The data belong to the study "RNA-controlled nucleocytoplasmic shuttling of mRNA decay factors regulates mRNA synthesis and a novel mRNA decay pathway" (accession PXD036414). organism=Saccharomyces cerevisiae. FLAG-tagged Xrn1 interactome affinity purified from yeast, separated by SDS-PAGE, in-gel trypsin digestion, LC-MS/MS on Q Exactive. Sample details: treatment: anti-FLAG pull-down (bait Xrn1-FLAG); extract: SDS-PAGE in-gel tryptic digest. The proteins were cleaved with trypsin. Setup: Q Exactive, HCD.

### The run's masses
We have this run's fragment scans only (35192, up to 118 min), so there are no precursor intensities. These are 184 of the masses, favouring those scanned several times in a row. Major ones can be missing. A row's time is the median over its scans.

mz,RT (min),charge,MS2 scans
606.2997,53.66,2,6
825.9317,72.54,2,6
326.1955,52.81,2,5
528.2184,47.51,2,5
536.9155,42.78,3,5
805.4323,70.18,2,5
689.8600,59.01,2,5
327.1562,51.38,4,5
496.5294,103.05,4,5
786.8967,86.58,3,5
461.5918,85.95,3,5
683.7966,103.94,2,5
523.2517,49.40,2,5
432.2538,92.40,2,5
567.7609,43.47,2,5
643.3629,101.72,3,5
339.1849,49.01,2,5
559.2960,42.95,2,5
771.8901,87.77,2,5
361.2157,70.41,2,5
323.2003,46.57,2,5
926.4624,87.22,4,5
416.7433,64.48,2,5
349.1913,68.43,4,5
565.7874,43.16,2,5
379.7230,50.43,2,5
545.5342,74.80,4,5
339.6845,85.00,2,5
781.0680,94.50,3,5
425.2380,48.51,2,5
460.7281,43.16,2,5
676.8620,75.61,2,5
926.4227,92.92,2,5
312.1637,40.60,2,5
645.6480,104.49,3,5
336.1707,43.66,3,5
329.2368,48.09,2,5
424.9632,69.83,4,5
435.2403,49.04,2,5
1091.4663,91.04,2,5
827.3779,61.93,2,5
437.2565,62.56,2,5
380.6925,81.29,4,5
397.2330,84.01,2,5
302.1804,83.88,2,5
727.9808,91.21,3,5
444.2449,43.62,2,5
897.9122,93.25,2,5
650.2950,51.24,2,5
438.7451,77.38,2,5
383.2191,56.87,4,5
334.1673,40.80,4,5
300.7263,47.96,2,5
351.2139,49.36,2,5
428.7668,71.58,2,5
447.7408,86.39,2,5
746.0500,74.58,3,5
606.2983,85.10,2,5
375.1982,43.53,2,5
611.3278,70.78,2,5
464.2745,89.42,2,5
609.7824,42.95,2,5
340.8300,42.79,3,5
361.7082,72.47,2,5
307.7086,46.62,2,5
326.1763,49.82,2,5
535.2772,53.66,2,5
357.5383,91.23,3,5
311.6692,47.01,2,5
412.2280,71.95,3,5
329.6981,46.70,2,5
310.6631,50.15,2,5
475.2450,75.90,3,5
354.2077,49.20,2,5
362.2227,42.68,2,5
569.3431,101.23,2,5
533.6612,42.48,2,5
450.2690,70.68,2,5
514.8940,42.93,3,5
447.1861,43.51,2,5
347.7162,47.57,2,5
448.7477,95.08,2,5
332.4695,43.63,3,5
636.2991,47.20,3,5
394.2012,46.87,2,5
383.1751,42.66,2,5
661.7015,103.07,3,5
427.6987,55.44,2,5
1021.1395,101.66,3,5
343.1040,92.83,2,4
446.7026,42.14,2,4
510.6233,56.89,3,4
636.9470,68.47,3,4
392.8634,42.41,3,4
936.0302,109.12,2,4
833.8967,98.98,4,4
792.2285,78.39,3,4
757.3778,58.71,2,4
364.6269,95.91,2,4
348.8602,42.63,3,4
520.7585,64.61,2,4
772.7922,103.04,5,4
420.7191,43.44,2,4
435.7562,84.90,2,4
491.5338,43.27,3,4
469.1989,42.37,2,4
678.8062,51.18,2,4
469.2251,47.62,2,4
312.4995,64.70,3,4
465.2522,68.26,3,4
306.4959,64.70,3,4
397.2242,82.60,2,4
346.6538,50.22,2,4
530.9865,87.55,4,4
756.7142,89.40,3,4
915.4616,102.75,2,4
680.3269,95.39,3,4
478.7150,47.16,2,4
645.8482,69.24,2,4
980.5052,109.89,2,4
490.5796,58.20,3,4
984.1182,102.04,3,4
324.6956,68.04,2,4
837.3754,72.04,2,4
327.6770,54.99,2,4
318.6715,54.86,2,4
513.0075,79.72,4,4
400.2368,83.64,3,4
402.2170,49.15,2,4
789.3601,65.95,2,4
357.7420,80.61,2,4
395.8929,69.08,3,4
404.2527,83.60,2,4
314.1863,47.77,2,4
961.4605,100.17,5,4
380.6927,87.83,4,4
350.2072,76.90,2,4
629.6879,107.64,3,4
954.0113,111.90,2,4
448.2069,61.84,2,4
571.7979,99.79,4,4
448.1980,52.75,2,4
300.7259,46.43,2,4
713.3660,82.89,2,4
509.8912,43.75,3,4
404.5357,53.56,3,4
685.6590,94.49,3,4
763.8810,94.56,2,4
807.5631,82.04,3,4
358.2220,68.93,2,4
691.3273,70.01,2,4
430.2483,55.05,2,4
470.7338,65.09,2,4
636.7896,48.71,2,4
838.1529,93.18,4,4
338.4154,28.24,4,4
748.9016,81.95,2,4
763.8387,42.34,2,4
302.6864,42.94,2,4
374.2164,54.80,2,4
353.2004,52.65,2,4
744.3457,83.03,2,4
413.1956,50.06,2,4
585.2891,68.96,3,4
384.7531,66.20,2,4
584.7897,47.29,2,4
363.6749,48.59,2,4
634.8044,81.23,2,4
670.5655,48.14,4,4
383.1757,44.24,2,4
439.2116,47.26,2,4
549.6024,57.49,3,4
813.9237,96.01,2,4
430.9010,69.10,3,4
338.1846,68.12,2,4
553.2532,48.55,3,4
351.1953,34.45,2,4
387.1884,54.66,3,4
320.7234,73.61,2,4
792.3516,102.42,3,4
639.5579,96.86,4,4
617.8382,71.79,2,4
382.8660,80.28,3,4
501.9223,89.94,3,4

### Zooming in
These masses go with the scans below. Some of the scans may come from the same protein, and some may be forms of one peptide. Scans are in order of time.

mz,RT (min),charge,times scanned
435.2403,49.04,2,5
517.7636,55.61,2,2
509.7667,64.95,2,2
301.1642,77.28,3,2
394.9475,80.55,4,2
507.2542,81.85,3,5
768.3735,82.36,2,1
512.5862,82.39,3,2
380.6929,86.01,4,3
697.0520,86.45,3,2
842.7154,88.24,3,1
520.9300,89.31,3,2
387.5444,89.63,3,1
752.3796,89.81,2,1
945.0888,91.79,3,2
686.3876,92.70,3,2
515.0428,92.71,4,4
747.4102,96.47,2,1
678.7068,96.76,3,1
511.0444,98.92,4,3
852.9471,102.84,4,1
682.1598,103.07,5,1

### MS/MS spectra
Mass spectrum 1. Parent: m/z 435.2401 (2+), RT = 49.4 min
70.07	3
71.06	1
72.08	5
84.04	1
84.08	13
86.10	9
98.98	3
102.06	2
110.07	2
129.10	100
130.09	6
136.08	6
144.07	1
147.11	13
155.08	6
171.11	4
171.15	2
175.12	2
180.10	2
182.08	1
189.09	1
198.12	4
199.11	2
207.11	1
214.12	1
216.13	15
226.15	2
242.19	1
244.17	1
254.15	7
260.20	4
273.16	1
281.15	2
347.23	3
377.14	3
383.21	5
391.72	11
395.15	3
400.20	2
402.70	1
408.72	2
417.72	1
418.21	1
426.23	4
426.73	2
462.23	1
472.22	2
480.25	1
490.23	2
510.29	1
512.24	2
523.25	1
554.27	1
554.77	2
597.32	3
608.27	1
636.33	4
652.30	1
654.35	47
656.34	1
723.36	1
Peptide candidates:
1) SKGSYSLK [99%]
Source protein: 5'-3' exoribonuclease 1 (XRN1, P22147)
Fragment matches: 129.10 -> y1-H2O; 654.35 -> y6; 216.13 -> b2; 147.11 -> y1; 84.08 -> immonium K-NH3; 391.72 -> y7++; 86.10 -> immonium L/I; 130.09 -> y1-NH3; 136.08 -> immonium Y; 383.21 -> y7-NH3++; 260.20 -> y2; 198.12 -> b2-H2O; 636.33 -> y6-H2O; 426.23 -> prec-H2O++; 347.23 -> y3; 395.15 -> internal GSYS; 597.32 -> y5; 199.11 -> b2-NH3; 426.73 -> prec-NH3++; 523.25 -> b5; 723.36 -> b7; 273.16 -> b3; 510.29 -> y4; 242.19 -> y2-H2O

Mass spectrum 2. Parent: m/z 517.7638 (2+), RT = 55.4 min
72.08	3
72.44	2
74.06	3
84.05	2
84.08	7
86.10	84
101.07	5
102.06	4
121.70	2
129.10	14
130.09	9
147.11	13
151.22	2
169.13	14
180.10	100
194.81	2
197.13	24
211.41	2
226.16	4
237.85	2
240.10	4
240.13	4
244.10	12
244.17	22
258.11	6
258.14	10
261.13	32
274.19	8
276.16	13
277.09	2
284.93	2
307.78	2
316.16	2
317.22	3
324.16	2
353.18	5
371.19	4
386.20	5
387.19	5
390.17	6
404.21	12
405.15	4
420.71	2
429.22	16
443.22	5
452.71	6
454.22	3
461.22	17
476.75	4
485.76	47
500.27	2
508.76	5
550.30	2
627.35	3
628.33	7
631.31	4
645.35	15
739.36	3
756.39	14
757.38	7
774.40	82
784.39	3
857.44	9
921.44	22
Peptide candidates:
1) LM[+15.9949]EQLQEK [99%]
Source protein: 5'-3' exoribonuclease 1 (XRN1, P22147)
Fragment matches: 86.10 -> immonium L/I; 774.40 -> y6; 485.76 -> prec-CH4SO++; 261.13 -> b2; 197.13 -> b2-CH4SO; 921.44 -> y7; 461.22 -> y7++; 429.22 -> y7-CH4SO++; 645.35 -> y5; 756.39 -> y6-H2O; 129.10 -> y1-H2O; 147.11 -> y1; 276.16 -> y2; 404.21 -> y3; 258.14 -> y2-H2O; 857.44 -> y7-CH4SO; 130.09 -> y1-NH3; 84.08 -> immonium K-NH3; 628.33 -> y5-NH3; 390.17 -> b3; 452.71 -> y7-NH3++; 258.11 -> internal EQ; 508.76 -> prec-H2O++; 387.19 -> y3-NH3; 386.20 -> y3-H2O; 353.18 -> internal EQL-H2O; 101.07 -> immonium Q; 371.19 -> internal EQL; 102.06 -> immonium E; 240.10 -> internal EQ-H2O; 631.31 -> b5; 405.15 -> internal M[+15.9949]EQ; 627.35 -> y5-H2O; 84.05 -> immonium E-H2O; 277.09 -> internal M[+15.9949]E

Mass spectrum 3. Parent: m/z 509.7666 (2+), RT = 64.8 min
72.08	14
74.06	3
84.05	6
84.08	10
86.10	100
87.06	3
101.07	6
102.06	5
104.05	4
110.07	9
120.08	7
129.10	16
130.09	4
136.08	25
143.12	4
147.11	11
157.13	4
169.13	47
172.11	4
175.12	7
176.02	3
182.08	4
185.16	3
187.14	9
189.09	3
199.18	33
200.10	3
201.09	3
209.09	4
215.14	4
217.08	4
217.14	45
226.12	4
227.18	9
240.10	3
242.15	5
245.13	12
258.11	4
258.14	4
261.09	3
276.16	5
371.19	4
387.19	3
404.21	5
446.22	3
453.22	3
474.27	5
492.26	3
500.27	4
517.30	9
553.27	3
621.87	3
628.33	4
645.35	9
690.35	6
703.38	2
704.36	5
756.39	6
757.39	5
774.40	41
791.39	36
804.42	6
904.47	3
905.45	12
Relative to scan 2, this peptide measures about 15.99 Da lighter. The peaks in common include that scan's y1, y2, y3, y5 and y6. Shifted by that mass, divided by the ion's charge: scan 2's b2 to 245.13, y7 to 905.45, y7++ to 453.22.
Peptide candidates:
1) LMEQLQEK [99%]
Source protein: 5'-3' exoribonuclease 1 (XRN1, P22147)
Fragment matches: 86.10 -> immonium L/I; 217.14 -> a2; 774.40 -> y6; 129.10 -> y1-H2O; 905.45 -> y7; 245.13 -> b2; 147.11 -> y1; 84.08 -> immonium K-NH3; 645.35 -> y5; 517.30 -> y4; 84.05 -> immonium E-H2O; 756.39 -> y6-H2O; 101.07 -> immonium Q; 102.06 -> immonium E; 276.16 -> y2; 404.21 -> y3; 242.15 -> internal QL; 130.09 -> y1-NH3; 104.05 -> immonium M; 258.14 -> y2-H2O; 258.11 -> internal EQ; 500.27 -> y4-NH3; 628.33 -> y5-NH3; 371.19 -> internal EQL; 453.22 -> y7++; 387.19 -> y3-NH3; 261.09 -> internal ME; 240.10 -> internal EQ-H2O

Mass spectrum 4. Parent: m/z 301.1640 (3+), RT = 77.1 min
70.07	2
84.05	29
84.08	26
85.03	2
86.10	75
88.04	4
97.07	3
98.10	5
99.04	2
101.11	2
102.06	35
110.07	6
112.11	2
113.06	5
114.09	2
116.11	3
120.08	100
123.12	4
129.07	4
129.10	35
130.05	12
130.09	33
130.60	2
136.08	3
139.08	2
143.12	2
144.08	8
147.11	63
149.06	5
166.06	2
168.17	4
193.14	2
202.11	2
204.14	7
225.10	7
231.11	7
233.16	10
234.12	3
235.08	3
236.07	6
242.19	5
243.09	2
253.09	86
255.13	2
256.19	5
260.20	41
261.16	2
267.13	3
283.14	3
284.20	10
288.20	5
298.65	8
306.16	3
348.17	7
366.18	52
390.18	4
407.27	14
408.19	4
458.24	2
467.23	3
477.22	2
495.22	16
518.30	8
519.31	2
Peptide candidates:
1) DHLEFLK [95%]
Source protein: 5'-3' exoribonuclease 1 (XRN1, P22147)
Fragment matches: 120.08 -> immonium F; 253.09 -> b2; 86.10 -> immonium L/I; 147.11 -> y1; 366.18 -> b3; 260.20 -> y2; 102.06 -> immonium E; 129.10 -> y1-H2O; 130.09 -> y1-NH3; 84.05 -> immonium E-H2O; 84.08 -> immonium K-NH3; 495.22 -> b4; 407.27 -> y3; 518.30 -> y4-H2O; 348.17 -> b3-H2O; 225.10 -> a2; 204.14 -> y3++; 110.07 -> immonium H; 242.19 -> y2-H2O; 88.04 -> a1; 235.08 -> b2-H2O; 101.11 -> immonium K; 130.60 -> y2++

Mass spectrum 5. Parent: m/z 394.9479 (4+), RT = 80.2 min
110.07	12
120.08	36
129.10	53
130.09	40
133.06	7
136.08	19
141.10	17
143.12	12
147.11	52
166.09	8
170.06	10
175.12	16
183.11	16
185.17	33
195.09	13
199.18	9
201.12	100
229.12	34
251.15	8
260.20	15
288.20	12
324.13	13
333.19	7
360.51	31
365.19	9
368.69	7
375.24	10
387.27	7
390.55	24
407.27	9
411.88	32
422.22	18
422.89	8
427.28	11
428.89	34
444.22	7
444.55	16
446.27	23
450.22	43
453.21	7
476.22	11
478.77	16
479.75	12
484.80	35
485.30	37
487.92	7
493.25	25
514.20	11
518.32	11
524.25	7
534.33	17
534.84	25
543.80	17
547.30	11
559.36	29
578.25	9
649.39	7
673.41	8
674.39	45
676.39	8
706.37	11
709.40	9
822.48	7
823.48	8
Peptide candidates:
1) DLDM[+15.9949]KDH[+57.0215]LEFLK [45%]
2) DLDM[+15.9949]KD[+57.0215]HLEFLK [25%]
3) DLDM[+15.9949]K[+57.0215]DHLEFLK [5%]
Source protein: 5'-3' exoribonuclease 1 (XRN1, P22147), if the peptide is right
Fragment matches under the best match: 201.12 -> a2; 129.10 -> y1-H2O; 147.11 -> y1; 450.22 -> y10+++; 130.09 -> y1-NH3; 120.08 -> immonium F; 229.12 -> b2; 411.88 -> y9+++; 543.80 -> y8++; 260.20 -> y2; 110.07 -> immonium H; 479.75 -> y7++; 407.27 -> y3; 649.39 -> y5; 487.92 -> y11+++

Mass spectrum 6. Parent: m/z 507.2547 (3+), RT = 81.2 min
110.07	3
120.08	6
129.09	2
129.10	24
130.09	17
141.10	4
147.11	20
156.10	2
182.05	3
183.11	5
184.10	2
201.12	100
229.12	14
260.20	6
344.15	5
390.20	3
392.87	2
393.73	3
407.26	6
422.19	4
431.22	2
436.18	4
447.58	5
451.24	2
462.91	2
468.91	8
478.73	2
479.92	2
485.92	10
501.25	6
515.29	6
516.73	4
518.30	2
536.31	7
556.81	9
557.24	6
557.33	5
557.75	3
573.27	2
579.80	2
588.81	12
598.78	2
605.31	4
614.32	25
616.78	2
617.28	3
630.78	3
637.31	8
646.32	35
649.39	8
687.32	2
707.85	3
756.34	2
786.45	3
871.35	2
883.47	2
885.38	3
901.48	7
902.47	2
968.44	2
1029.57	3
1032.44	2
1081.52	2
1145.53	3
Relative to scan 4, this peptide measures about 618.27 Da heavier. The peaks in common include that scan's y1, y2 and y3. Shifted by that mass: that scan's b2 to 871.35 (b7 here).
Peptide candidates:
1) DLDM[+15.9949]KDHLEFLK [99%]
Source protein: 5'-3' exoribonuclease 1 (XRN1, P22147)
Fragment matches: 201.12 -> a2; 646.32 -> y10++; 614.32 -> y10-CH4SO++; 129.10 -> y1-H2O; 147.11 -> y1; 130.09 -> y1-NH3; 229.12 -> b2; 588.81 -> y9++; 485.92 -> prec-CH4SO+++; 556.81 -> y9-CH4SO++; 468.91 -> y11+++; 637.31 -> y10-H2O++; 649.39 -> y5; 536.31 -> y4; 901.48 -> y7; 501.25 -> prec-H2O+++; 120.08 -> immonium F; 407.26 -> y3; 515.29 -> y8++; 260.20 -> y2; 344.15 -> b3; 436.18 -> b7++; 786.45 -> y6; 630.78 -> b10++; 393.73 -> y6++; 1029.57 -> y8; 110.07 -> immonium H; 431.22 -> y10+++; 883.47 -> y7-H2O; 518.30 -> y4-H2O; 579.80 -> y9-H2O++; 687.32 -> b11++; 451.24 -> y7++; 392.87 -> y9+++; 871.35 -> b7

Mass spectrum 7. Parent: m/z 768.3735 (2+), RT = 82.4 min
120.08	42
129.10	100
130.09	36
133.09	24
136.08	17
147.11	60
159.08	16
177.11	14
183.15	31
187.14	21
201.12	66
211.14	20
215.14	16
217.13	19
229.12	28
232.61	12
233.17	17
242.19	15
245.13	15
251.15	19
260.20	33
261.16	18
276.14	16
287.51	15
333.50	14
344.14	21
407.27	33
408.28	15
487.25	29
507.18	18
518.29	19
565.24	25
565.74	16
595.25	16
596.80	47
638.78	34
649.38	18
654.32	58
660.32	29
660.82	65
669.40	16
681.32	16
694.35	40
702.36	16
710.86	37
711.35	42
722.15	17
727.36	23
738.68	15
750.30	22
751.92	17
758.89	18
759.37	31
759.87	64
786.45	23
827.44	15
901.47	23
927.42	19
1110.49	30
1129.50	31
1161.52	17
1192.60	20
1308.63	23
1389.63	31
Against scan 6, this peptide measures about 15.99 Da heavier. Shared peaks include that scan's b2, b3, y1, y2, y3, y5, y6 and y7. Moved by the same mass, divided by the ion's charge: scan 6's b10++ to 638.78, y9++ to 596.80, y10++ to 654.32.
Peptide candidates:
1) DLDM[+31.9898]KDHLEFLK [90%]
Source protein: 5'-3' exoribonuclease 1 (XRN1, P22147)
Fragment matches: 129.10 -> y1-H2O; 201.12 -> a2; 147.11 -> y1; 654.32 -> y10++; 596.80 -> y9++; 120.08 -> immonium F; 711.35 -> y11++ isotope; 710.86 -> y11++; 130.09 -> y1-NH3; 638.78 -> b10++; 260.20 -> y2; 407.27 -> y3; 759.37 -> prec-H2O++; 1129.50 -> b9; 1389.63 -> b11; 229.12 -> b2; 565.24 -> b9++; 786.45 -> y6; 901.47 -> y7; 750.30 -> b6; 344.14 -> b3; 1192.60 -> y9; 518.29 -> y4-H2O; 251.15 -> internal HL; 649.38 -> y5; 507.18 -> b4; 242.19 -> y2-H2O

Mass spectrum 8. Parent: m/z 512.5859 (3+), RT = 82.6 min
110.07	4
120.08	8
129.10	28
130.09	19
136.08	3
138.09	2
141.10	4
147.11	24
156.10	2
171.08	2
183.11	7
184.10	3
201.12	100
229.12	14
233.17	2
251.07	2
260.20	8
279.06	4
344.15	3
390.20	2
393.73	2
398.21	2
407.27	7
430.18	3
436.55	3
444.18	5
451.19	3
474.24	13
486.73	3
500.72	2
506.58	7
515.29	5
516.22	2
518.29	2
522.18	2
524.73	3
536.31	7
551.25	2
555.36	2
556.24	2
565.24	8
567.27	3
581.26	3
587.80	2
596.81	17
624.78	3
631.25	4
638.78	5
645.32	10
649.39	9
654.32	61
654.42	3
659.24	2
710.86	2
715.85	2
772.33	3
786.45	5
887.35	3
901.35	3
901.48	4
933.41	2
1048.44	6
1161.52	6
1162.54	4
Same neutral mass as scan 7, in a different charge state and at about the same time. Recurring here: scan 7's y2, y3, y5, y6, y7, y9++, y10++ and y11++.
Peptide candidates:
1) DLDM[+31.9898]KDHLEFLK [90%]
Source protein: 5'-3' exoribonuclease 1 (XRN1, P22147)
Fragment matches: 201.12 -> a2; 654.32 -> y10++; 129.10 -> y1-H2O; 147.11 -> y1; 130.09 -> y1-NH3; 596.81 -> y9++; 229.12 -> b2; 474.24 -> y11+++; 645.32 -> y10-H2O++; 649.39 -> y5; 120.08 -> immonium F; 565.24 -> b9++; 260.20 -> y2; 407.27 -> y3; 506.58 -> prec-H2O+++; 536.31 -> y4; 515.29 -> y8++; 638.78 -> b10++; 786.45 -> y6; 444.18 -> b7++; 110.07 -> immonium H; 901.48 -> y7; 279.06 -> internal DM[+31.9898]; 887.35 -> b7; 344.15 -> b3; 436.55 -> y10+++; 522.18 -> internal DM[+31.9898]KD; 390.20 -> internal LEF; 398.21 -> y9+++; 710.86 -> y11++; 393.73 -> y6++; 556.24 -> b9-H2O++; 251.07 -> internal DM[+31.9898]-CO; 500.72 -> b8++; 587.80 -> y9-H2O++; 518.29 -> y4-H2O

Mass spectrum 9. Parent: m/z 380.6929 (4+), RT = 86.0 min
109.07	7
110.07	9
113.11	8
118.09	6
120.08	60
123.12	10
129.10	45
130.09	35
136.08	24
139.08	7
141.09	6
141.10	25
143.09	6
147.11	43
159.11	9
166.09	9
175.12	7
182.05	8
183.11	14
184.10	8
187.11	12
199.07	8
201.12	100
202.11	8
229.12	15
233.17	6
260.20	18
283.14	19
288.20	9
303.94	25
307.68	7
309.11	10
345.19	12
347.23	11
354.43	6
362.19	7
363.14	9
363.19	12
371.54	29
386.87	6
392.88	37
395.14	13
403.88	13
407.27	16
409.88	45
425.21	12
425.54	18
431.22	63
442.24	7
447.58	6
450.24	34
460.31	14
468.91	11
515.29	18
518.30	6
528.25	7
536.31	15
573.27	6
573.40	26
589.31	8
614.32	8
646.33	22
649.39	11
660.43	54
Same neutral mass as scan 6, at another charge, but 5 min later. Shared peaks include that scan's y3, y4, y5, y8++, y9+++, y10++, y10+++ and y11+++.
Peptide candidates:
1) DLDM[+15.9949]KDHLEFLK [99%]
Source protein: 5'-3' exoribonuclease 1 (XRN1, P22147)
Fragment matches: 201.12 -> a2; 431.22 -> y10+++; 120.08 -> immonium F; 129.10 -> y1-H2O; 147.11 -> y1; 392.88 -> y9+++; 130.09 -> y1-NH3; 646.33 -> y10++; 515.29 -> y8++; 260.20 -> y2; 407.27 -> y3; 229.12 -> b2; 536.31 -> y4; 649.39 -> y5; 468.91 -> y11+++; 110.07 -> immonium H; 614.32 -> y10-CH4SO++; 442.24 -> y7-H2O++; 518.30 -> y4-H2O

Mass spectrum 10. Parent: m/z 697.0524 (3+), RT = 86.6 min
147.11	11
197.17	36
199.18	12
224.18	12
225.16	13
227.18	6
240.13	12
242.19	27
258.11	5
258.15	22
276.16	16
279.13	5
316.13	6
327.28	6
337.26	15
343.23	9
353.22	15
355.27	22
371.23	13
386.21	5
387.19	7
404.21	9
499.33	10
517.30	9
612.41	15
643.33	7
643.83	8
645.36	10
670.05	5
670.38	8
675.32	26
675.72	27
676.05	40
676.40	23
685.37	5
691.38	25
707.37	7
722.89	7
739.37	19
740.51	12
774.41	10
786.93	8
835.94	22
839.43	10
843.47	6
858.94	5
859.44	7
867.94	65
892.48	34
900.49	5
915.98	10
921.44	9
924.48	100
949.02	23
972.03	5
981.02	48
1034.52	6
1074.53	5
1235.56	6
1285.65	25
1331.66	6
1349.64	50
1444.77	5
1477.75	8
Against scan 2, this peptide measures about 1054.62 Da heavier. Shared peaks include scan 2's y1, y2, y3, y5, y6 and y7.
Peptide candidates:
1) KLIGSIKPW[+31.9898]LM[+15.9949]EQLQEK [90%]
Source protein: 5'-3' exoribonuclease 1 (XRN1, P22147)
Fragment matches: 924.48 -> y15++; 867.94 -> y14++; 1349.64 -> y10; 981.02 -> y16++; 676.05 -> prec-CH4SO+++ isotope; 892.48 -> y15-CH4SO++; 675.72 -> prec-CH4SO+++; 242.19 -> b2; 675.32 -> y10++; 691.38 -> prec-NH3+++; 1285.65 -> y10-CH4SO; 949.02 -> y16-CH4SO++; 355.27 -> b3; 835.94 -> y14-CH4SO++; 258.15 -> y2-H2O; 739.37 -> y11++; 276.16 -> y2; 337.26 -> b3-H2O; 612.41 -> b6; 371.23 -> internal LIGS; 225.16 -> b2-NH3; 224.18 -> b2-H2O; 740.51 -> b7; 199.18 -> internal LI-CO; 147.11 -> y1; 645.36 -> y5; 499.33 -> b5; 774.41 -> y6; 839.43 -> y13++; 921.44 -> y7; 404.21 -> y3; 517.30 -> y4; 643.83 -> y10-CH4SO++ isotope; 786.93 -> b13++; 1477.75 -> y11; 387.19 -> y3-NH3; 722.89 -> b12++; 643.33 -> y10-CH4SO++; 859.44 -> y14-NH3++; 707.37 -> y11-CH4SO++; 1034.52 -> y8; 327.28 -> a3; 1235.56 -> y9-NH3; 227.18 -> internal LI; 843.47 -> b14++; 316.13 -> internal PW[+31.9898]; 972.03 -> b16++; 858.94 -> y14-H2O++; 386.21 -> y3-H2O; 258.11 -> internal EQ

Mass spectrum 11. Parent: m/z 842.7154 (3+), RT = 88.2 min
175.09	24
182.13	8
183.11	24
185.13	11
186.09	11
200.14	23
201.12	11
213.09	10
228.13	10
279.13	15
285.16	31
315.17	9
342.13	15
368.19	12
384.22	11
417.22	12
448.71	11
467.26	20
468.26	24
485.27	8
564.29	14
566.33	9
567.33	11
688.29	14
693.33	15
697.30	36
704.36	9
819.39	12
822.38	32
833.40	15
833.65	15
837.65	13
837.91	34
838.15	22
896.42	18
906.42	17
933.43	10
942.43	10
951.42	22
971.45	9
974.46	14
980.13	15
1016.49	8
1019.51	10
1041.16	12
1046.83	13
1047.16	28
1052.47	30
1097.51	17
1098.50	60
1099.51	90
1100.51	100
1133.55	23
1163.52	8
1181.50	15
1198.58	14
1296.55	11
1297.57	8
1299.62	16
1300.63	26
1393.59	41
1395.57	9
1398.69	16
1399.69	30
Peptide candidates:
1) SLKM[+15.9949]DLDSINPDETEEEFQNR [99%]
Source protein: 5'-3' exoribonuclease 1 (XRN1, P22147)
Fragment matches: 1393.59 -> y11; 697.30 -> y11++; 822.38 -> y6; 1052.47 -> y8; 183.11 -> b2-H2O; 1133.55 -> b10; 951.42 -> y7; 906.42 -> b8; 1181.50 -> y9; 342.13 -> internal PDE; 693.33 -> y5; 688.29 -> y11-H2O++; 564.29 -> y4; 819.39 -> b7; 417.22 -> y3; 1296.55 -> y10; 201.12 -> b2; 1019.51 -> b9; 315.17 -> internal SIN; 704.36 -> b6; 1163.52 -> y19++

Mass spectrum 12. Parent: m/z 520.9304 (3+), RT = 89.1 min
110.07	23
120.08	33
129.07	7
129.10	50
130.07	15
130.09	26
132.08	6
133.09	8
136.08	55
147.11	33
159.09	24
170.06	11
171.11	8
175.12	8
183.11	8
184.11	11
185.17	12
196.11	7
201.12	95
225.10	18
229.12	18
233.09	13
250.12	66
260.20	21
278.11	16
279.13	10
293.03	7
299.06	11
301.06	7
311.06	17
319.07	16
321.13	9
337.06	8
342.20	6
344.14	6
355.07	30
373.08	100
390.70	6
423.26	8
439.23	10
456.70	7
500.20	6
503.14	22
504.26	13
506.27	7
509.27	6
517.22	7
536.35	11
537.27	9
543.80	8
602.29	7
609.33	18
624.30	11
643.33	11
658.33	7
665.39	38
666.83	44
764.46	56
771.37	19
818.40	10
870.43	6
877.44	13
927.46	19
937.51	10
Peptide candidates:
1) DLDMKDH[+57.0215]LEFLK [30%]
2) DLDMK[+57.0215]DHLEFLK [25%]
3) DLDMKD[+57.0215]HLEFLK [15%]
Source protein: 5'-3' exoribonuclease 1 (XRN1, P22147), if the peptide is right
Fragment matches under the best match: 201.12 -> a2; 129.10 -> y1-H2O; 666.83 -> y10++; 147.11 -> y1; 120.08 -> immonium F; 130.09 -> y1-NH3; 110.07 -> immonium H; 260.20 -> y2; 609.33 -> y9++; 229.12 -> b2; 543.80 -> y8++; 456.70 -> b7++; 344.14 -> b3

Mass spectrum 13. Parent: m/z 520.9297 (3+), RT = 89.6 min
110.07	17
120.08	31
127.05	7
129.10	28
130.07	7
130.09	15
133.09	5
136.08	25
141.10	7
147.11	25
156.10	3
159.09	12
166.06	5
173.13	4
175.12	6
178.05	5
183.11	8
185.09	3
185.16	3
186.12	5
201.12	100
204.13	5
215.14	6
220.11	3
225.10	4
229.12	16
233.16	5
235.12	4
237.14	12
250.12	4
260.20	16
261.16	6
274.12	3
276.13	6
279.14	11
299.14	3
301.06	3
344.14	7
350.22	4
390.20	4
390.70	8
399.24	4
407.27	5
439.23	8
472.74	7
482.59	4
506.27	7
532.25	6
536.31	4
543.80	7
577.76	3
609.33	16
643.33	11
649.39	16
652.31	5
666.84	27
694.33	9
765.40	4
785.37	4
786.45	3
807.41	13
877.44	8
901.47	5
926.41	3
Against scan 8, this peptide measures about 25.03 Da heavier. Shared peaks include that scan's b3, y1, y2, y3, y4, y5, y6 and y7. Shifted by that mass, divided by the ion's charge: that scan's b9++ to 577.76, y9++ to 609.33, y10++ to 666.84, y11+++ to 482.59.
Peptide candidates:
1) DLDMK[+57.0215]DHLEFLK [70%]
Source protein: 5'-3' exoribonuclease 1 (XRN1, P22147), if the peptide is right
Fragment matches: 201.12 -> a2; 120.08 -> immonium F; 129.10 -> y1-H2O; 666.84 -> y10++; 147.11 -> y1; 110.07 -> immonium H; 260.20 -> y2; 609.33 -> y9++; 229.12 -> b2; 649.39 -> y5; 130.09 -> y1-NH3; 543.80 -> y8++; 344.14 -> b3; 261.16 -> internal FL; 901.47 -> y7; 233.16 -> internal FL-CO; 204.13 -> y3++; 407.27 -> y3; 536.31 -> y4; 482.59 -> y11+++; 390.20 -> internal LEF; 577.76 -> b9++; 786.45 -> y6

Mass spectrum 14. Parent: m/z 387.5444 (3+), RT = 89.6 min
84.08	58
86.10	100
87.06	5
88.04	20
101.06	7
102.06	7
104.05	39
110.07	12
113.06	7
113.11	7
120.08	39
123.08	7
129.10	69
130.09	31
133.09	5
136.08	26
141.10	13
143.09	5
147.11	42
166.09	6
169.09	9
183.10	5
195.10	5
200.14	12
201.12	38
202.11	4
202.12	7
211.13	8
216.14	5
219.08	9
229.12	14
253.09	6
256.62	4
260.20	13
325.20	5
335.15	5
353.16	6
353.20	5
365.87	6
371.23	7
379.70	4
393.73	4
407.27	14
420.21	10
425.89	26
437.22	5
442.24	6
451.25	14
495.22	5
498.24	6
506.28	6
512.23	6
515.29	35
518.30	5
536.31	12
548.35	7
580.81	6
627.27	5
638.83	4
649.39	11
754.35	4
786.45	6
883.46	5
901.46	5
Compared with scan 4, this peptide measures about 259.14 Da heavier. Shared peaks include that scan's y1, y2 and y3. Shifted by that mass: that scan's b2 to 512.23 (b4 here), b4 to 754.35 (b6 here).
Peptide candidates:
1) MKDHLEFLK [99%]
Source protein: 5'-3' exoribonuclease 1 (XRN1, P22147)
Fragment matches: 86.10 -> immonium L/I; 129.10 -> y1-H2O; 84.08 -> immonium K-NH3; 147.11 -> y1; 104.05 -> immonium M; 120.08 -> immonium F; 515.29 -> y8++; 130.09 -> y1-NH3; 88.04 -> immonium D; 407.27 -> y3; 451.25 -> y7++; 260.20 -> y2; 110.07 -> immonium H; 536.31 -> y4; 649.39 -> y5; 102.06 -> immonium E; 786.45 -> y6; 506.28 -> y8-H2O++; 580.81 -> prec++; 512.23 -> b4; 253.09 -> internal DH; 442.24 -> y7-H2O++; 495.22 -> internal DHLE; 518.30 -> y4-H2O; 325.20 -> y5++; 256.62 -> b4++; 393.73 -> y6++; 754.35 -> b6

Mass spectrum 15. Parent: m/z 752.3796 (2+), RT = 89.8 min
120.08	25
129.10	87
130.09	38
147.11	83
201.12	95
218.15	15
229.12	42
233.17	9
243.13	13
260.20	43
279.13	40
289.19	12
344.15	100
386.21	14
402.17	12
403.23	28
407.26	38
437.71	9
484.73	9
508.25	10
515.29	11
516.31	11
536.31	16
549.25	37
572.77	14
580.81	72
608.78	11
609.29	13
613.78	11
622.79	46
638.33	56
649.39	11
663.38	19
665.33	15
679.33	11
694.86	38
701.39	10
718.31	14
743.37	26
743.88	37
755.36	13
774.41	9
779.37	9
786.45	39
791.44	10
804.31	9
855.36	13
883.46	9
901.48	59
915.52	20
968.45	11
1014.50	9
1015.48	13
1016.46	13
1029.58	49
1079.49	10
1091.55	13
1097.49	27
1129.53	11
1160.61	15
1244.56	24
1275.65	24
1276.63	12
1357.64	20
Relative to scan 6, the neutral mass is about 16.00 Da lighter. Shared peaks include that scan's y2, y3, y4, y5, y6, y7, y8 and y8++. Moved by the same mass, divided by the ion's charge: scan 6's b7 to 855.36, b10++ to 622.79, b11++ to 679.33, y9++ to 580.81, y10++ to 638.33.
Peptide candidates:
1) DLDMKDHLEFLK [99%]
Source protein: 5'-3' exoribonuclease 1 (XRN1, P22147)
Fragment matches: 344.15 -> b3; 201.12 -> a2; 129.10 -> y1-H2O; 147.11 -> y1; 580.81 -> y9++; 901.48 -> y7; 638.33 -> y10++; 1029.58 -> y8; 622.79 -> b10++; 260.20 -> y2; 229.12 -> b2; 786.45 -> y6; 694.86 -> y11++; 407.26 -> y3; 130.09 -> y1-NH3; 743.88 -> prec-NH3++; 549.25 -> b9++; 1097.49 -> b9; 743.37 -> prec-H2O++; 120.08 -> immonium F; 1275.65 -> y10; 1244.56 -> b10; 1357.64 -> b11; 536.31 -> y4; 1160.61 -> y9; 718.31 -> b6; 243.13 -> internal LE; 855.36 -> b7; 679.33 -> b11++; 649.39 -> y5; 515.29 -> y8++; 613.78 -> b10-H2O++; 968.45 -> b8; 1079.49 -> b9-H2O; 484.73 -> b8++; 883.46 -> y7-H2O

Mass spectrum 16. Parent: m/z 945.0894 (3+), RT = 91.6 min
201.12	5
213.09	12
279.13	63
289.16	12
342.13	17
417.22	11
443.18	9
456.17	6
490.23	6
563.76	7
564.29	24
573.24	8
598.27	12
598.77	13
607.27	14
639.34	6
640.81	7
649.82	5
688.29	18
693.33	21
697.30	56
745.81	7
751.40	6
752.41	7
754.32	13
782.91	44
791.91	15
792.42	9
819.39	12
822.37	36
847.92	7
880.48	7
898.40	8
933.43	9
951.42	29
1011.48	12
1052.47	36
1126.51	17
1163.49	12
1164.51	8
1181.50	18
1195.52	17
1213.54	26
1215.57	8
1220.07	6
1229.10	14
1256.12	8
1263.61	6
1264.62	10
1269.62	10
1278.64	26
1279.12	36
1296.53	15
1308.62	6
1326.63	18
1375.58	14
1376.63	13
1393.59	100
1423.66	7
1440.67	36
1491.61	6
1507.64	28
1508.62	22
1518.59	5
Relative to scan 11, this peptide measures about 307.12 Da heavier. Shared peaks include that scan's y5, y6, y7, y8, y9, y10, y11 and y11++. Shifted by that mass: scan 11's b6 to 1011.48 (b9 here), b7 to 1126.51 (b10 here), b8 to 1213.54 (b11 here), b9 to 1326.63 (b12 here), b10 to 1440.67 (b13 here).
Peptide candidates:
1) GSYSLKM[+15.9949]DLDSINPDETEEEFQNR [99%]
Source protein: 5'-3' exoribonuclease 1 (XRN1, P22147)
Fragment matches: 1393.59 -> y11; 697.30 -> y11++; 1440.67 -> b13; 1052.47 -> y8; 822.37 -> y6; 951.42 -> y7; 1507.64 -> y12; 1213.54 -> b11; 564.29 -> y4; 693.33 -> y5; 688.29 -> y11-H2O++; 1326.63 -> b12; 1181.50 -> y9; 1126.51 -> b10; 1195.52 -> b11-H2O; 342.13 -> internal PDE; 1296.53 -> y10; 1375.58 -> y11-H2O; 607.27 -> b11++; 754.32 -> y12++; 598.77 -> b11-H2O++ isotope; 289.16 -> y2; 213.09 -> internal PD; 1011.48 -> b9; 598.27 -> b11-H2O++; 417.22 -> y3; 443.18 -> internal PDET; 898.40 -> b8; 563.76 -> b10++; 745.81 -> y12-NH3++; 1308.62 -> b12-H2O; 490.23 -> b5-H2O; 456.17 -> internal NPDE; 201.12 -> internal SL

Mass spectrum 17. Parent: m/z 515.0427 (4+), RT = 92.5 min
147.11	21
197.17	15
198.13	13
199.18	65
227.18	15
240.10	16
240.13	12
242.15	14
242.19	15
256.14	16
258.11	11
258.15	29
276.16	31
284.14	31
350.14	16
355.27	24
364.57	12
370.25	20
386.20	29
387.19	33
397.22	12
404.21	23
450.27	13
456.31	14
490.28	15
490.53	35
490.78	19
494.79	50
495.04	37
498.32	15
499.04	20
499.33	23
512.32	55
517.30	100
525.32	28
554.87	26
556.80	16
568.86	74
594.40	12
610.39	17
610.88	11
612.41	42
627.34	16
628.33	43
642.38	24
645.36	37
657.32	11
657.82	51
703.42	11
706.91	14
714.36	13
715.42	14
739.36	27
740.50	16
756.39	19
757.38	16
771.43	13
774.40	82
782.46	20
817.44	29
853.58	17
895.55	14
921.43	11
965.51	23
Relative to scan 10, this peptide measures about 31.99 Da lighter. The peaks in common include that scan's b7, y1, y2, y3, y4, y5, y6 and y7. Shifted by that mass, divided by the ion's charge: that scan's b12++ to 706.91.
Peptide candidates:
1) KLIGSIKPWLM[+15.9949]EQLQEK [99%]
Source protein: 5'-3' exoribonuclease 1 (XRN1, P22147)
Fragment matches: 517.30 -> y4; 774.40 -> y6; 568.86 -> b10++; 199.18 -> internal LI-CO; 512.32 -> b9++; 628.33 -> y5-NH3; 612.41 -> b6; 645.36 -> y5; 387.19 -> y3-NH3; 284.14 -> internal PW; 276.16 -> y2; 258.15 -> y2-H2O; 386.20 -> y3-H2O; 525.32 -> internal IKPW; 642.38 -> b11++; 355.27 -> b3; 404.21 -> y3; 147.11 -> y1; 499.04 -> prec-CH4SO++++; 756.39 -> y6-H2O; 627.34 -> y5-H2O; 740.50 -> b7; 240.10 -> internal EQ-H2O; 757.38 -> y6-NH3; 256.14 -> internal PW-CO; 242.19 -> b2; 227.18 -> internal LI; 242.15 -> internal QL; 706.91 -> b12++; 397.22 -> internal PWL; 594.40 -> b6-H2O; 258.11 -> internal EQ; 921.43 -> y7

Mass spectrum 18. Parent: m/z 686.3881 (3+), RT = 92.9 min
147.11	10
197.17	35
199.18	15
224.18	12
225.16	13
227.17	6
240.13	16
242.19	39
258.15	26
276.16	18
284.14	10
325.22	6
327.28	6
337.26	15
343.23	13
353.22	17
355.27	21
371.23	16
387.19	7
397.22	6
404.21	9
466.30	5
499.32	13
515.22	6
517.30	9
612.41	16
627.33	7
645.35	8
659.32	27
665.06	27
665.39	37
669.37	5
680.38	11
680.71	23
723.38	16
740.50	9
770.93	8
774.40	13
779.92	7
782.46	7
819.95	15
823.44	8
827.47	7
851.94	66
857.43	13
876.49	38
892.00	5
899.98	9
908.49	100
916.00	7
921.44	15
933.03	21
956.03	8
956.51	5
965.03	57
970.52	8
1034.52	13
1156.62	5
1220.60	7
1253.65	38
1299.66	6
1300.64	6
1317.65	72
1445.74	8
Same neutral mass as scan 17, at another charge and at about the same time. Shared peaks include scan 17's b7, y1, y2, y3, y4, y5, y6 and y7.
Peptide candidates:
1) KLIGSIKPWLM[+15.9949]EQLQEK [99%]
Source protein: 5'-3' exoribonuclease 1 (XRN1, P22147)
Fragment matches: 908.49 -> y15++; 1317.65 -> y10; 851.94 -> y14++; 965.03 -> y16++; 242.19 -> b2; 876.49 -> y15-CH4SO++; 1253.65 -> y10-CH4SO; 665.39 -> prec-CH4SO+++ isotope; 659.32 -> y10++; 665.06 -> prec-CH4SO+++; 258.15 -> y2-H2O; 680.71 -> prec-NH3+++; 355.27 -> b3; 933.03 -> y16-CH4SO++; 276.16 -> y2; 612.41 -> b6; 723.38 -> y11++; 371.23 -> internal LIGS; 199.18 -> internal LI-CO; 337.26 -> b3-H2O; 819.95 -> y14-CH4SO++; 921.44 -> y7; 1034.52 -> y8; 225.16 -> b2-NH3; 774.40 -> y6; 499.32 -> b5; 857.43 -> y7-CH4SO; 224.18 -> b2-H2O; 680.38 -> prec-H2O+++; 147.11 -> y1; 284.14 -> internal PW; 740.50 -> b7; 404.21 -> y3; 517.30 -> y4; 899.98 -> y15-NH3++; 645.35 -> y5; 1445.74 -> y11; 823.44 -> y13++; 970.52 -> y8-CH4SO; 956.03 -> b16++; 770.93 -> b13++; 627.33 -> y10-CH4SO++; 387.19 -> y3-NH3; 1220.60 -> y9; 827.47 -> b14++; 779.92 -> y12++; 327.28 -> a3; 397.22 -> internal PWL; 227.17 -> internal LI; 956.51 -> y16-NH3++

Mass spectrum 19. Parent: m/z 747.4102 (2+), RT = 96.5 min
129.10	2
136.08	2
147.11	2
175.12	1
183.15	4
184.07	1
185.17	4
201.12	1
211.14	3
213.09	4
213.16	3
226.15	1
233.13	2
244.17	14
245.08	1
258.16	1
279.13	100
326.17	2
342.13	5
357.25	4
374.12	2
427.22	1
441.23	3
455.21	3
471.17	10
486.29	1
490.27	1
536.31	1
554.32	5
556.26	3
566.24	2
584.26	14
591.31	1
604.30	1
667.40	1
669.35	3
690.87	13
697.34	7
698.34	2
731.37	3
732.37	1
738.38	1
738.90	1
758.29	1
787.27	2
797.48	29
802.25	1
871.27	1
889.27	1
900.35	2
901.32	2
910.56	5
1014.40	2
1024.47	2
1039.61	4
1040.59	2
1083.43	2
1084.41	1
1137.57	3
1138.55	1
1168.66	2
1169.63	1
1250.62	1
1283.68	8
Peptide candidates:
1) LPDEEIPTLELPK [99%]
Source protein: 5'-3' exoribonuclease 1 (XRN1, P22147)
Fragment matches: 797.48 -> y7; 584.26 -> b5; 244.17 -> y2; 690.87 -> y12++; 471.17 -> internal PDEE; 1283.68 -> y11; 697.34 -> b6; 342.13 -> internal PDE; 554.32 -> internal PTLEL; 910.56 -> y8; 1039.61 -> y9; 183.15 -> a2; 357.25 -> y3; 669.35 -> a6; 556.26 -> a5; 455.21 -> b4; 1137.57 -> b10; 441.23 -> internal EIPT; 211.14 -> b2; 326.17 -> b3; 1168.66 -> y10; 147.11 -> y1; 129.10 -> y1-H2O; 374.12 -> internal DEE; 566.24 -> b5-H2O; 226.15 -> y2-H2O; 486.29 -> y4; 427.22 -> a4

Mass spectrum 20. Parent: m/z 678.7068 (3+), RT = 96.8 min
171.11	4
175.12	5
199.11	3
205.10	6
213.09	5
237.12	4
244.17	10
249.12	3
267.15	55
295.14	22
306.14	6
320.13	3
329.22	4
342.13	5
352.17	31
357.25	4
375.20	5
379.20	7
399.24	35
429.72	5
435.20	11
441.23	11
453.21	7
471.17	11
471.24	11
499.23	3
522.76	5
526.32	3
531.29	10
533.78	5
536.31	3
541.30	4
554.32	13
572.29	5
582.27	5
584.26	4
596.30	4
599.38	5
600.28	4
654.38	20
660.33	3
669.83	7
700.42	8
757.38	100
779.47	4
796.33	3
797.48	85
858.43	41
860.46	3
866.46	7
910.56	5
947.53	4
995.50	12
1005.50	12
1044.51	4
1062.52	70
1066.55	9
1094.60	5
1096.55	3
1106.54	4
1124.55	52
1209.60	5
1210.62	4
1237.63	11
Relative to scan 19, the neutral mass is about 540.29 Da heavier. Recurring here: that scan's y2, y3, y7 and y8. Moved by the same mass: scan 19's b3 to 866.46 (b8 here), b4 to 995.50 (b9 here), b5 to 1124.55 (b10 here), b6 to 1237.63 (b11 here).
Peptide candidates:
1) KLSPDLPDEEIPTLELPK [99%]
Source protein: 5'-3' exoribonuclease 1 (XRN1, P22147)
Fragment matches: 797.48 -> y7; 1124.55 -> b10; 399.24 -> y7++; 654.38 -> b6; 995.50 -> b9; 1237.63 -> b11; 441.23 -> internal EIPT; 471.17 -> internal PDEE; 244.17 -> y2; 700.42 -> y6; 866.46 -> b8; 599.38 -> y5; 342.13 -> internal PDE; 910.56 -> y8; 779.47 -> y7-H2O; 329.22 -> b3; 1106.54 -> b10-H2O; 357.25 -> y3; 584.26 -> internal PDEEI; 541.30 -> b5; 1096.55 -> a10

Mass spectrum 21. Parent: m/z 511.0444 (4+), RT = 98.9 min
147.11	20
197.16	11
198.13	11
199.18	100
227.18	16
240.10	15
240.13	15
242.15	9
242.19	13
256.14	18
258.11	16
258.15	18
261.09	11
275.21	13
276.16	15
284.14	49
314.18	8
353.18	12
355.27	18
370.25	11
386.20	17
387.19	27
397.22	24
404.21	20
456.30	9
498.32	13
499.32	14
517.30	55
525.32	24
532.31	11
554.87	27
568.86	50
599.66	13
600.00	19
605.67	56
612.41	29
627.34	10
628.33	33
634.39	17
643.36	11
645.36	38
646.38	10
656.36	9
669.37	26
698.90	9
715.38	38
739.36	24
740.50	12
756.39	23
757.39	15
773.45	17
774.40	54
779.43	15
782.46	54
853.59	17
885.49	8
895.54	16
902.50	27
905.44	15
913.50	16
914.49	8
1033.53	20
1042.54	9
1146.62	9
Against scan 17, the neutral mass is about 15.99 Da lighter. Recurring here: scan 17's b7, b10++, y1, y2, y3, y4, y5 and y6. Shifted by that mass, divided by the ion's charge: that scan's b11++ to 634.39, b12++ to 698.90, y7 to 905.44.
Peptide candidates:
1) KLIGSIKPWLMEQLQEK [99%]
Source protein: 5'-3' exoribonuclease 1 (XRN1, P22147)
Fragment matches: 199.18 -> internal LI-CO; 517.30 -> y4; 774.40 -> y6; 568.86 -> b10++; 284.14 -> internal PW; 645.36 -> y5; 715.38 -> y11++; 628.33 -> y5-NH3; 612.41 -> b6; 387.19 -> y3-NH3; 525.32 -> internal IKPW; 397.22 -> internal PWL; 756.39 -> y6-H2O; 404.21 -> y3; 147.11 -> y1; 355.27 -> b3; 256.14 -> internal PW-CO; 258.15 -> y2-H2O; 386.20 -> y3-H2O; 634.39 -> b11++; 227.18 -> internal LI; 258.11 -> internal EQ; 240.10 -> internal EQ-H2O; 276.16 -> y2; 905.44 -> y7; 499.32 -> b5; 242.19 -> b2; 740.50 -> b7; 261.09 -> internal ME; 627.34 -> y5-H2O; 698.90 -> b12++; 242.15 -> internal QL; 314.18 -> y5-H2O++

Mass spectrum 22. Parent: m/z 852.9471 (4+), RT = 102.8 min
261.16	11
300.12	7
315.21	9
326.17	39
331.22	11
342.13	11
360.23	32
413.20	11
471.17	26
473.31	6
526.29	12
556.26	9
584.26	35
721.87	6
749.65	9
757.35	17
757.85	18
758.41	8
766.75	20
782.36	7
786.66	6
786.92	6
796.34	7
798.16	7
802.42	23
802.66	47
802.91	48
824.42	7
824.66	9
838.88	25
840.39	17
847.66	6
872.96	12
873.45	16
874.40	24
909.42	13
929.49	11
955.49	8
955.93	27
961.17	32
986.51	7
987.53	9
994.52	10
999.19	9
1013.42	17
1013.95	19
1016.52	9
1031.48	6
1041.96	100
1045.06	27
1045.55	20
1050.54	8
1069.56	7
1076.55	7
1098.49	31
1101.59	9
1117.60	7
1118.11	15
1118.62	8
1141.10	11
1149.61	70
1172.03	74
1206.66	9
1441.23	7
Peptide candidates:
1) LSPDLPDEEIPTLELPKDLDM[+15.9949]KDHLEFLK with an M+2 precursor [80%]
Source protein: 5'-3' exoribonuclease 1 (XRN1, P22147), if the peptide is right
Fragment matches: 1149.61 -> y19++; 961.17 -> y24+++; 766.75 -> y19+++; 873.45 -> y14++ isotope; 1118.11 -> y19-CH4SO++ isotope; 872.96 -> y14++; 526.29 -> b5; 1141.10 -> y19-NH3++; 929.49 -> y15++; 413.20 -> b4; 1050.54 -> y17++; 1117.60 -> y19-CH4SO++; 824.42 -> y13++; 1441.23 -> y24++; 1069.56 -> y27+++

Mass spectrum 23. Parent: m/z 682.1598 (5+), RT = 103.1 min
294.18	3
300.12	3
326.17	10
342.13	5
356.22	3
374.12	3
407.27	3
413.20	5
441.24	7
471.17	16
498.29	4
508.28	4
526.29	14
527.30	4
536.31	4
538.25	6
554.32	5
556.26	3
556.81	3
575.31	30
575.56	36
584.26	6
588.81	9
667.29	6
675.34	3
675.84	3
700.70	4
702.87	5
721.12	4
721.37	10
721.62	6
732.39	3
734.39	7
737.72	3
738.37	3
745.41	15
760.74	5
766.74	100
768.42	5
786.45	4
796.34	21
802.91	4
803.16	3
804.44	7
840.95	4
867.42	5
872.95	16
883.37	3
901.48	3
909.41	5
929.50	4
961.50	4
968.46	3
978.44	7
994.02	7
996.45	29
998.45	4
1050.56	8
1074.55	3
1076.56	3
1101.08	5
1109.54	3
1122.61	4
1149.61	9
Compared with scan 6, the neutral mass is about 1887.02 Da heavier. Shared peaks include scan 6's y3, y4, y6, y7 and y9++.
Peptide candidates:
1) LSPDLPDEEIPTLELPKDLDM[+15.9949]KDHLEFLK [90%]
Source protein: 5'-3' exoribonuclease 1 (XRN1, P22147)
Fragment matches: 766.74 -> y19+++; 996.45 -> b9; 872.95 -> y14++; 471.17 -> internal PDEE; 526.29 -> b5; 326.17 -> internal PDL; 588.81 -> y9++; 1149.61 -> y19++; 1050.56 -> y17++; 804.44 -> y20+++; 734.39 -> y18+++; 978.44 -> b9-H2O; 994.02 -> y16++; 441.24 -> internal EIPT; 584.26 -> internal PDEEI; 667.29 -> internal PDLPDE; 538.25 -> internal PDLPD; 342.13 -> internal PDE; 702.87 -> y11++; 554.32 -> internal PTLEL; 413.20 -> b4; 867.42 -> b8; 1101.08 -> y18++; 786.45 -> y6; 929.50 -> y15++; 700.70 -> y17+++; 498.29 -> a5; 536.31 -> y4; 508.28 -> b5-H2O; 840.95 -> y14-CH4SO++; 901.48 -> y7; 556.81 -> y9-CH4SO++; 738.37 -> b7; 1109.54 -> b10; 300.12 -> internal SPD; 407.27 -> y3; 356.22 -> internal LEL; 968.46 -> a9; 374.12 -> internal DEE

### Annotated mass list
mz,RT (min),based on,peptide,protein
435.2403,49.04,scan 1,SKGSYSLK,XRN1
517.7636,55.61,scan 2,LM[+15.9949]EQLQEK,XRN1
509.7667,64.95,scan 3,LMEQLQEK,XRN1
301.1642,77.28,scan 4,DHLEFLK,XRN1
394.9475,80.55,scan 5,DLDM[+15.9949]KDH[+57.0215]LEFLK (only a guess),"XRN1, if the peptide is right"
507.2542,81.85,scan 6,DLDM[+15.9949]KDHLEFLK,XRN1
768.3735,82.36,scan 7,DLDM[+31.9898]KDHLEFLK,XRN1
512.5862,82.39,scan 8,DLDM[+31.9898]KDHLEFLK,XRN1
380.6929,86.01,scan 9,DLDM[+15.9949]KDHLEFLK,XRN1
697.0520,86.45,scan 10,KLIGSIKPW[+31.9898]LM[+15.9949]EQLQEK,XRN1
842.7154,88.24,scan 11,SLKM[+15.9949]DLDSINPDETEEEFQNR,XRN1
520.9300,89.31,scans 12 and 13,DLDMK[+57.0215]DHLEFLK (uncertain),"XRN1, if the peptide is right"
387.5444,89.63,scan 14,MKDHLEFLK,XRN1
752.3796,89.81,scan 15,DLDMKDHLEFLK,XRN1
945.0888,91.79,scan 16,GSYSLKM[+15.9949]DLDSINPDETEEEFQNR,XRN1
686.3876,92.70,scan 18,KLIGSIKPWLM[+15.9949]EQLQEK,XRN1
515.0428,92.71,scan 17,KLIGSIKPWLM[+15.9949]EQLQEK,XRN1
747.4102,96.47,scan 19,LPDEEIPTLELPK,XRN1
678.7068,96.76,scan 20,KLSPDLPDEEIPTLELPK,XRN1
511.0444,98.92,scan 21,KLIGSIKPWLMEQLQEK,XRN1
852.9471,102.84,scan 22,LSPDLPDEEIPTLELPKDLDM[+15.9949]KDHLEFLK with an M+2 precursor (uncertain),"XRN1, if the peptide is right"
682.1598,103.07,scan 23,LSPDLPDEEIPTLELPKDLDM[+15.9949]KDHLEFLK,XRN1

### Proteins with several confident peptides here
- Scans 1, 2, 3, 4, 6, 7, 8, 9, 10, 11, 14, 15, 16, 17, 18, 19, 20, 21 and 23: 11 peptides of 5'-3' exoribonuclease 1 (XRN1, P22147). These scans cover residues 389-434 and 449-474 of its 1528 residues. Scans 5, 12, 13 and 22 may belong here too.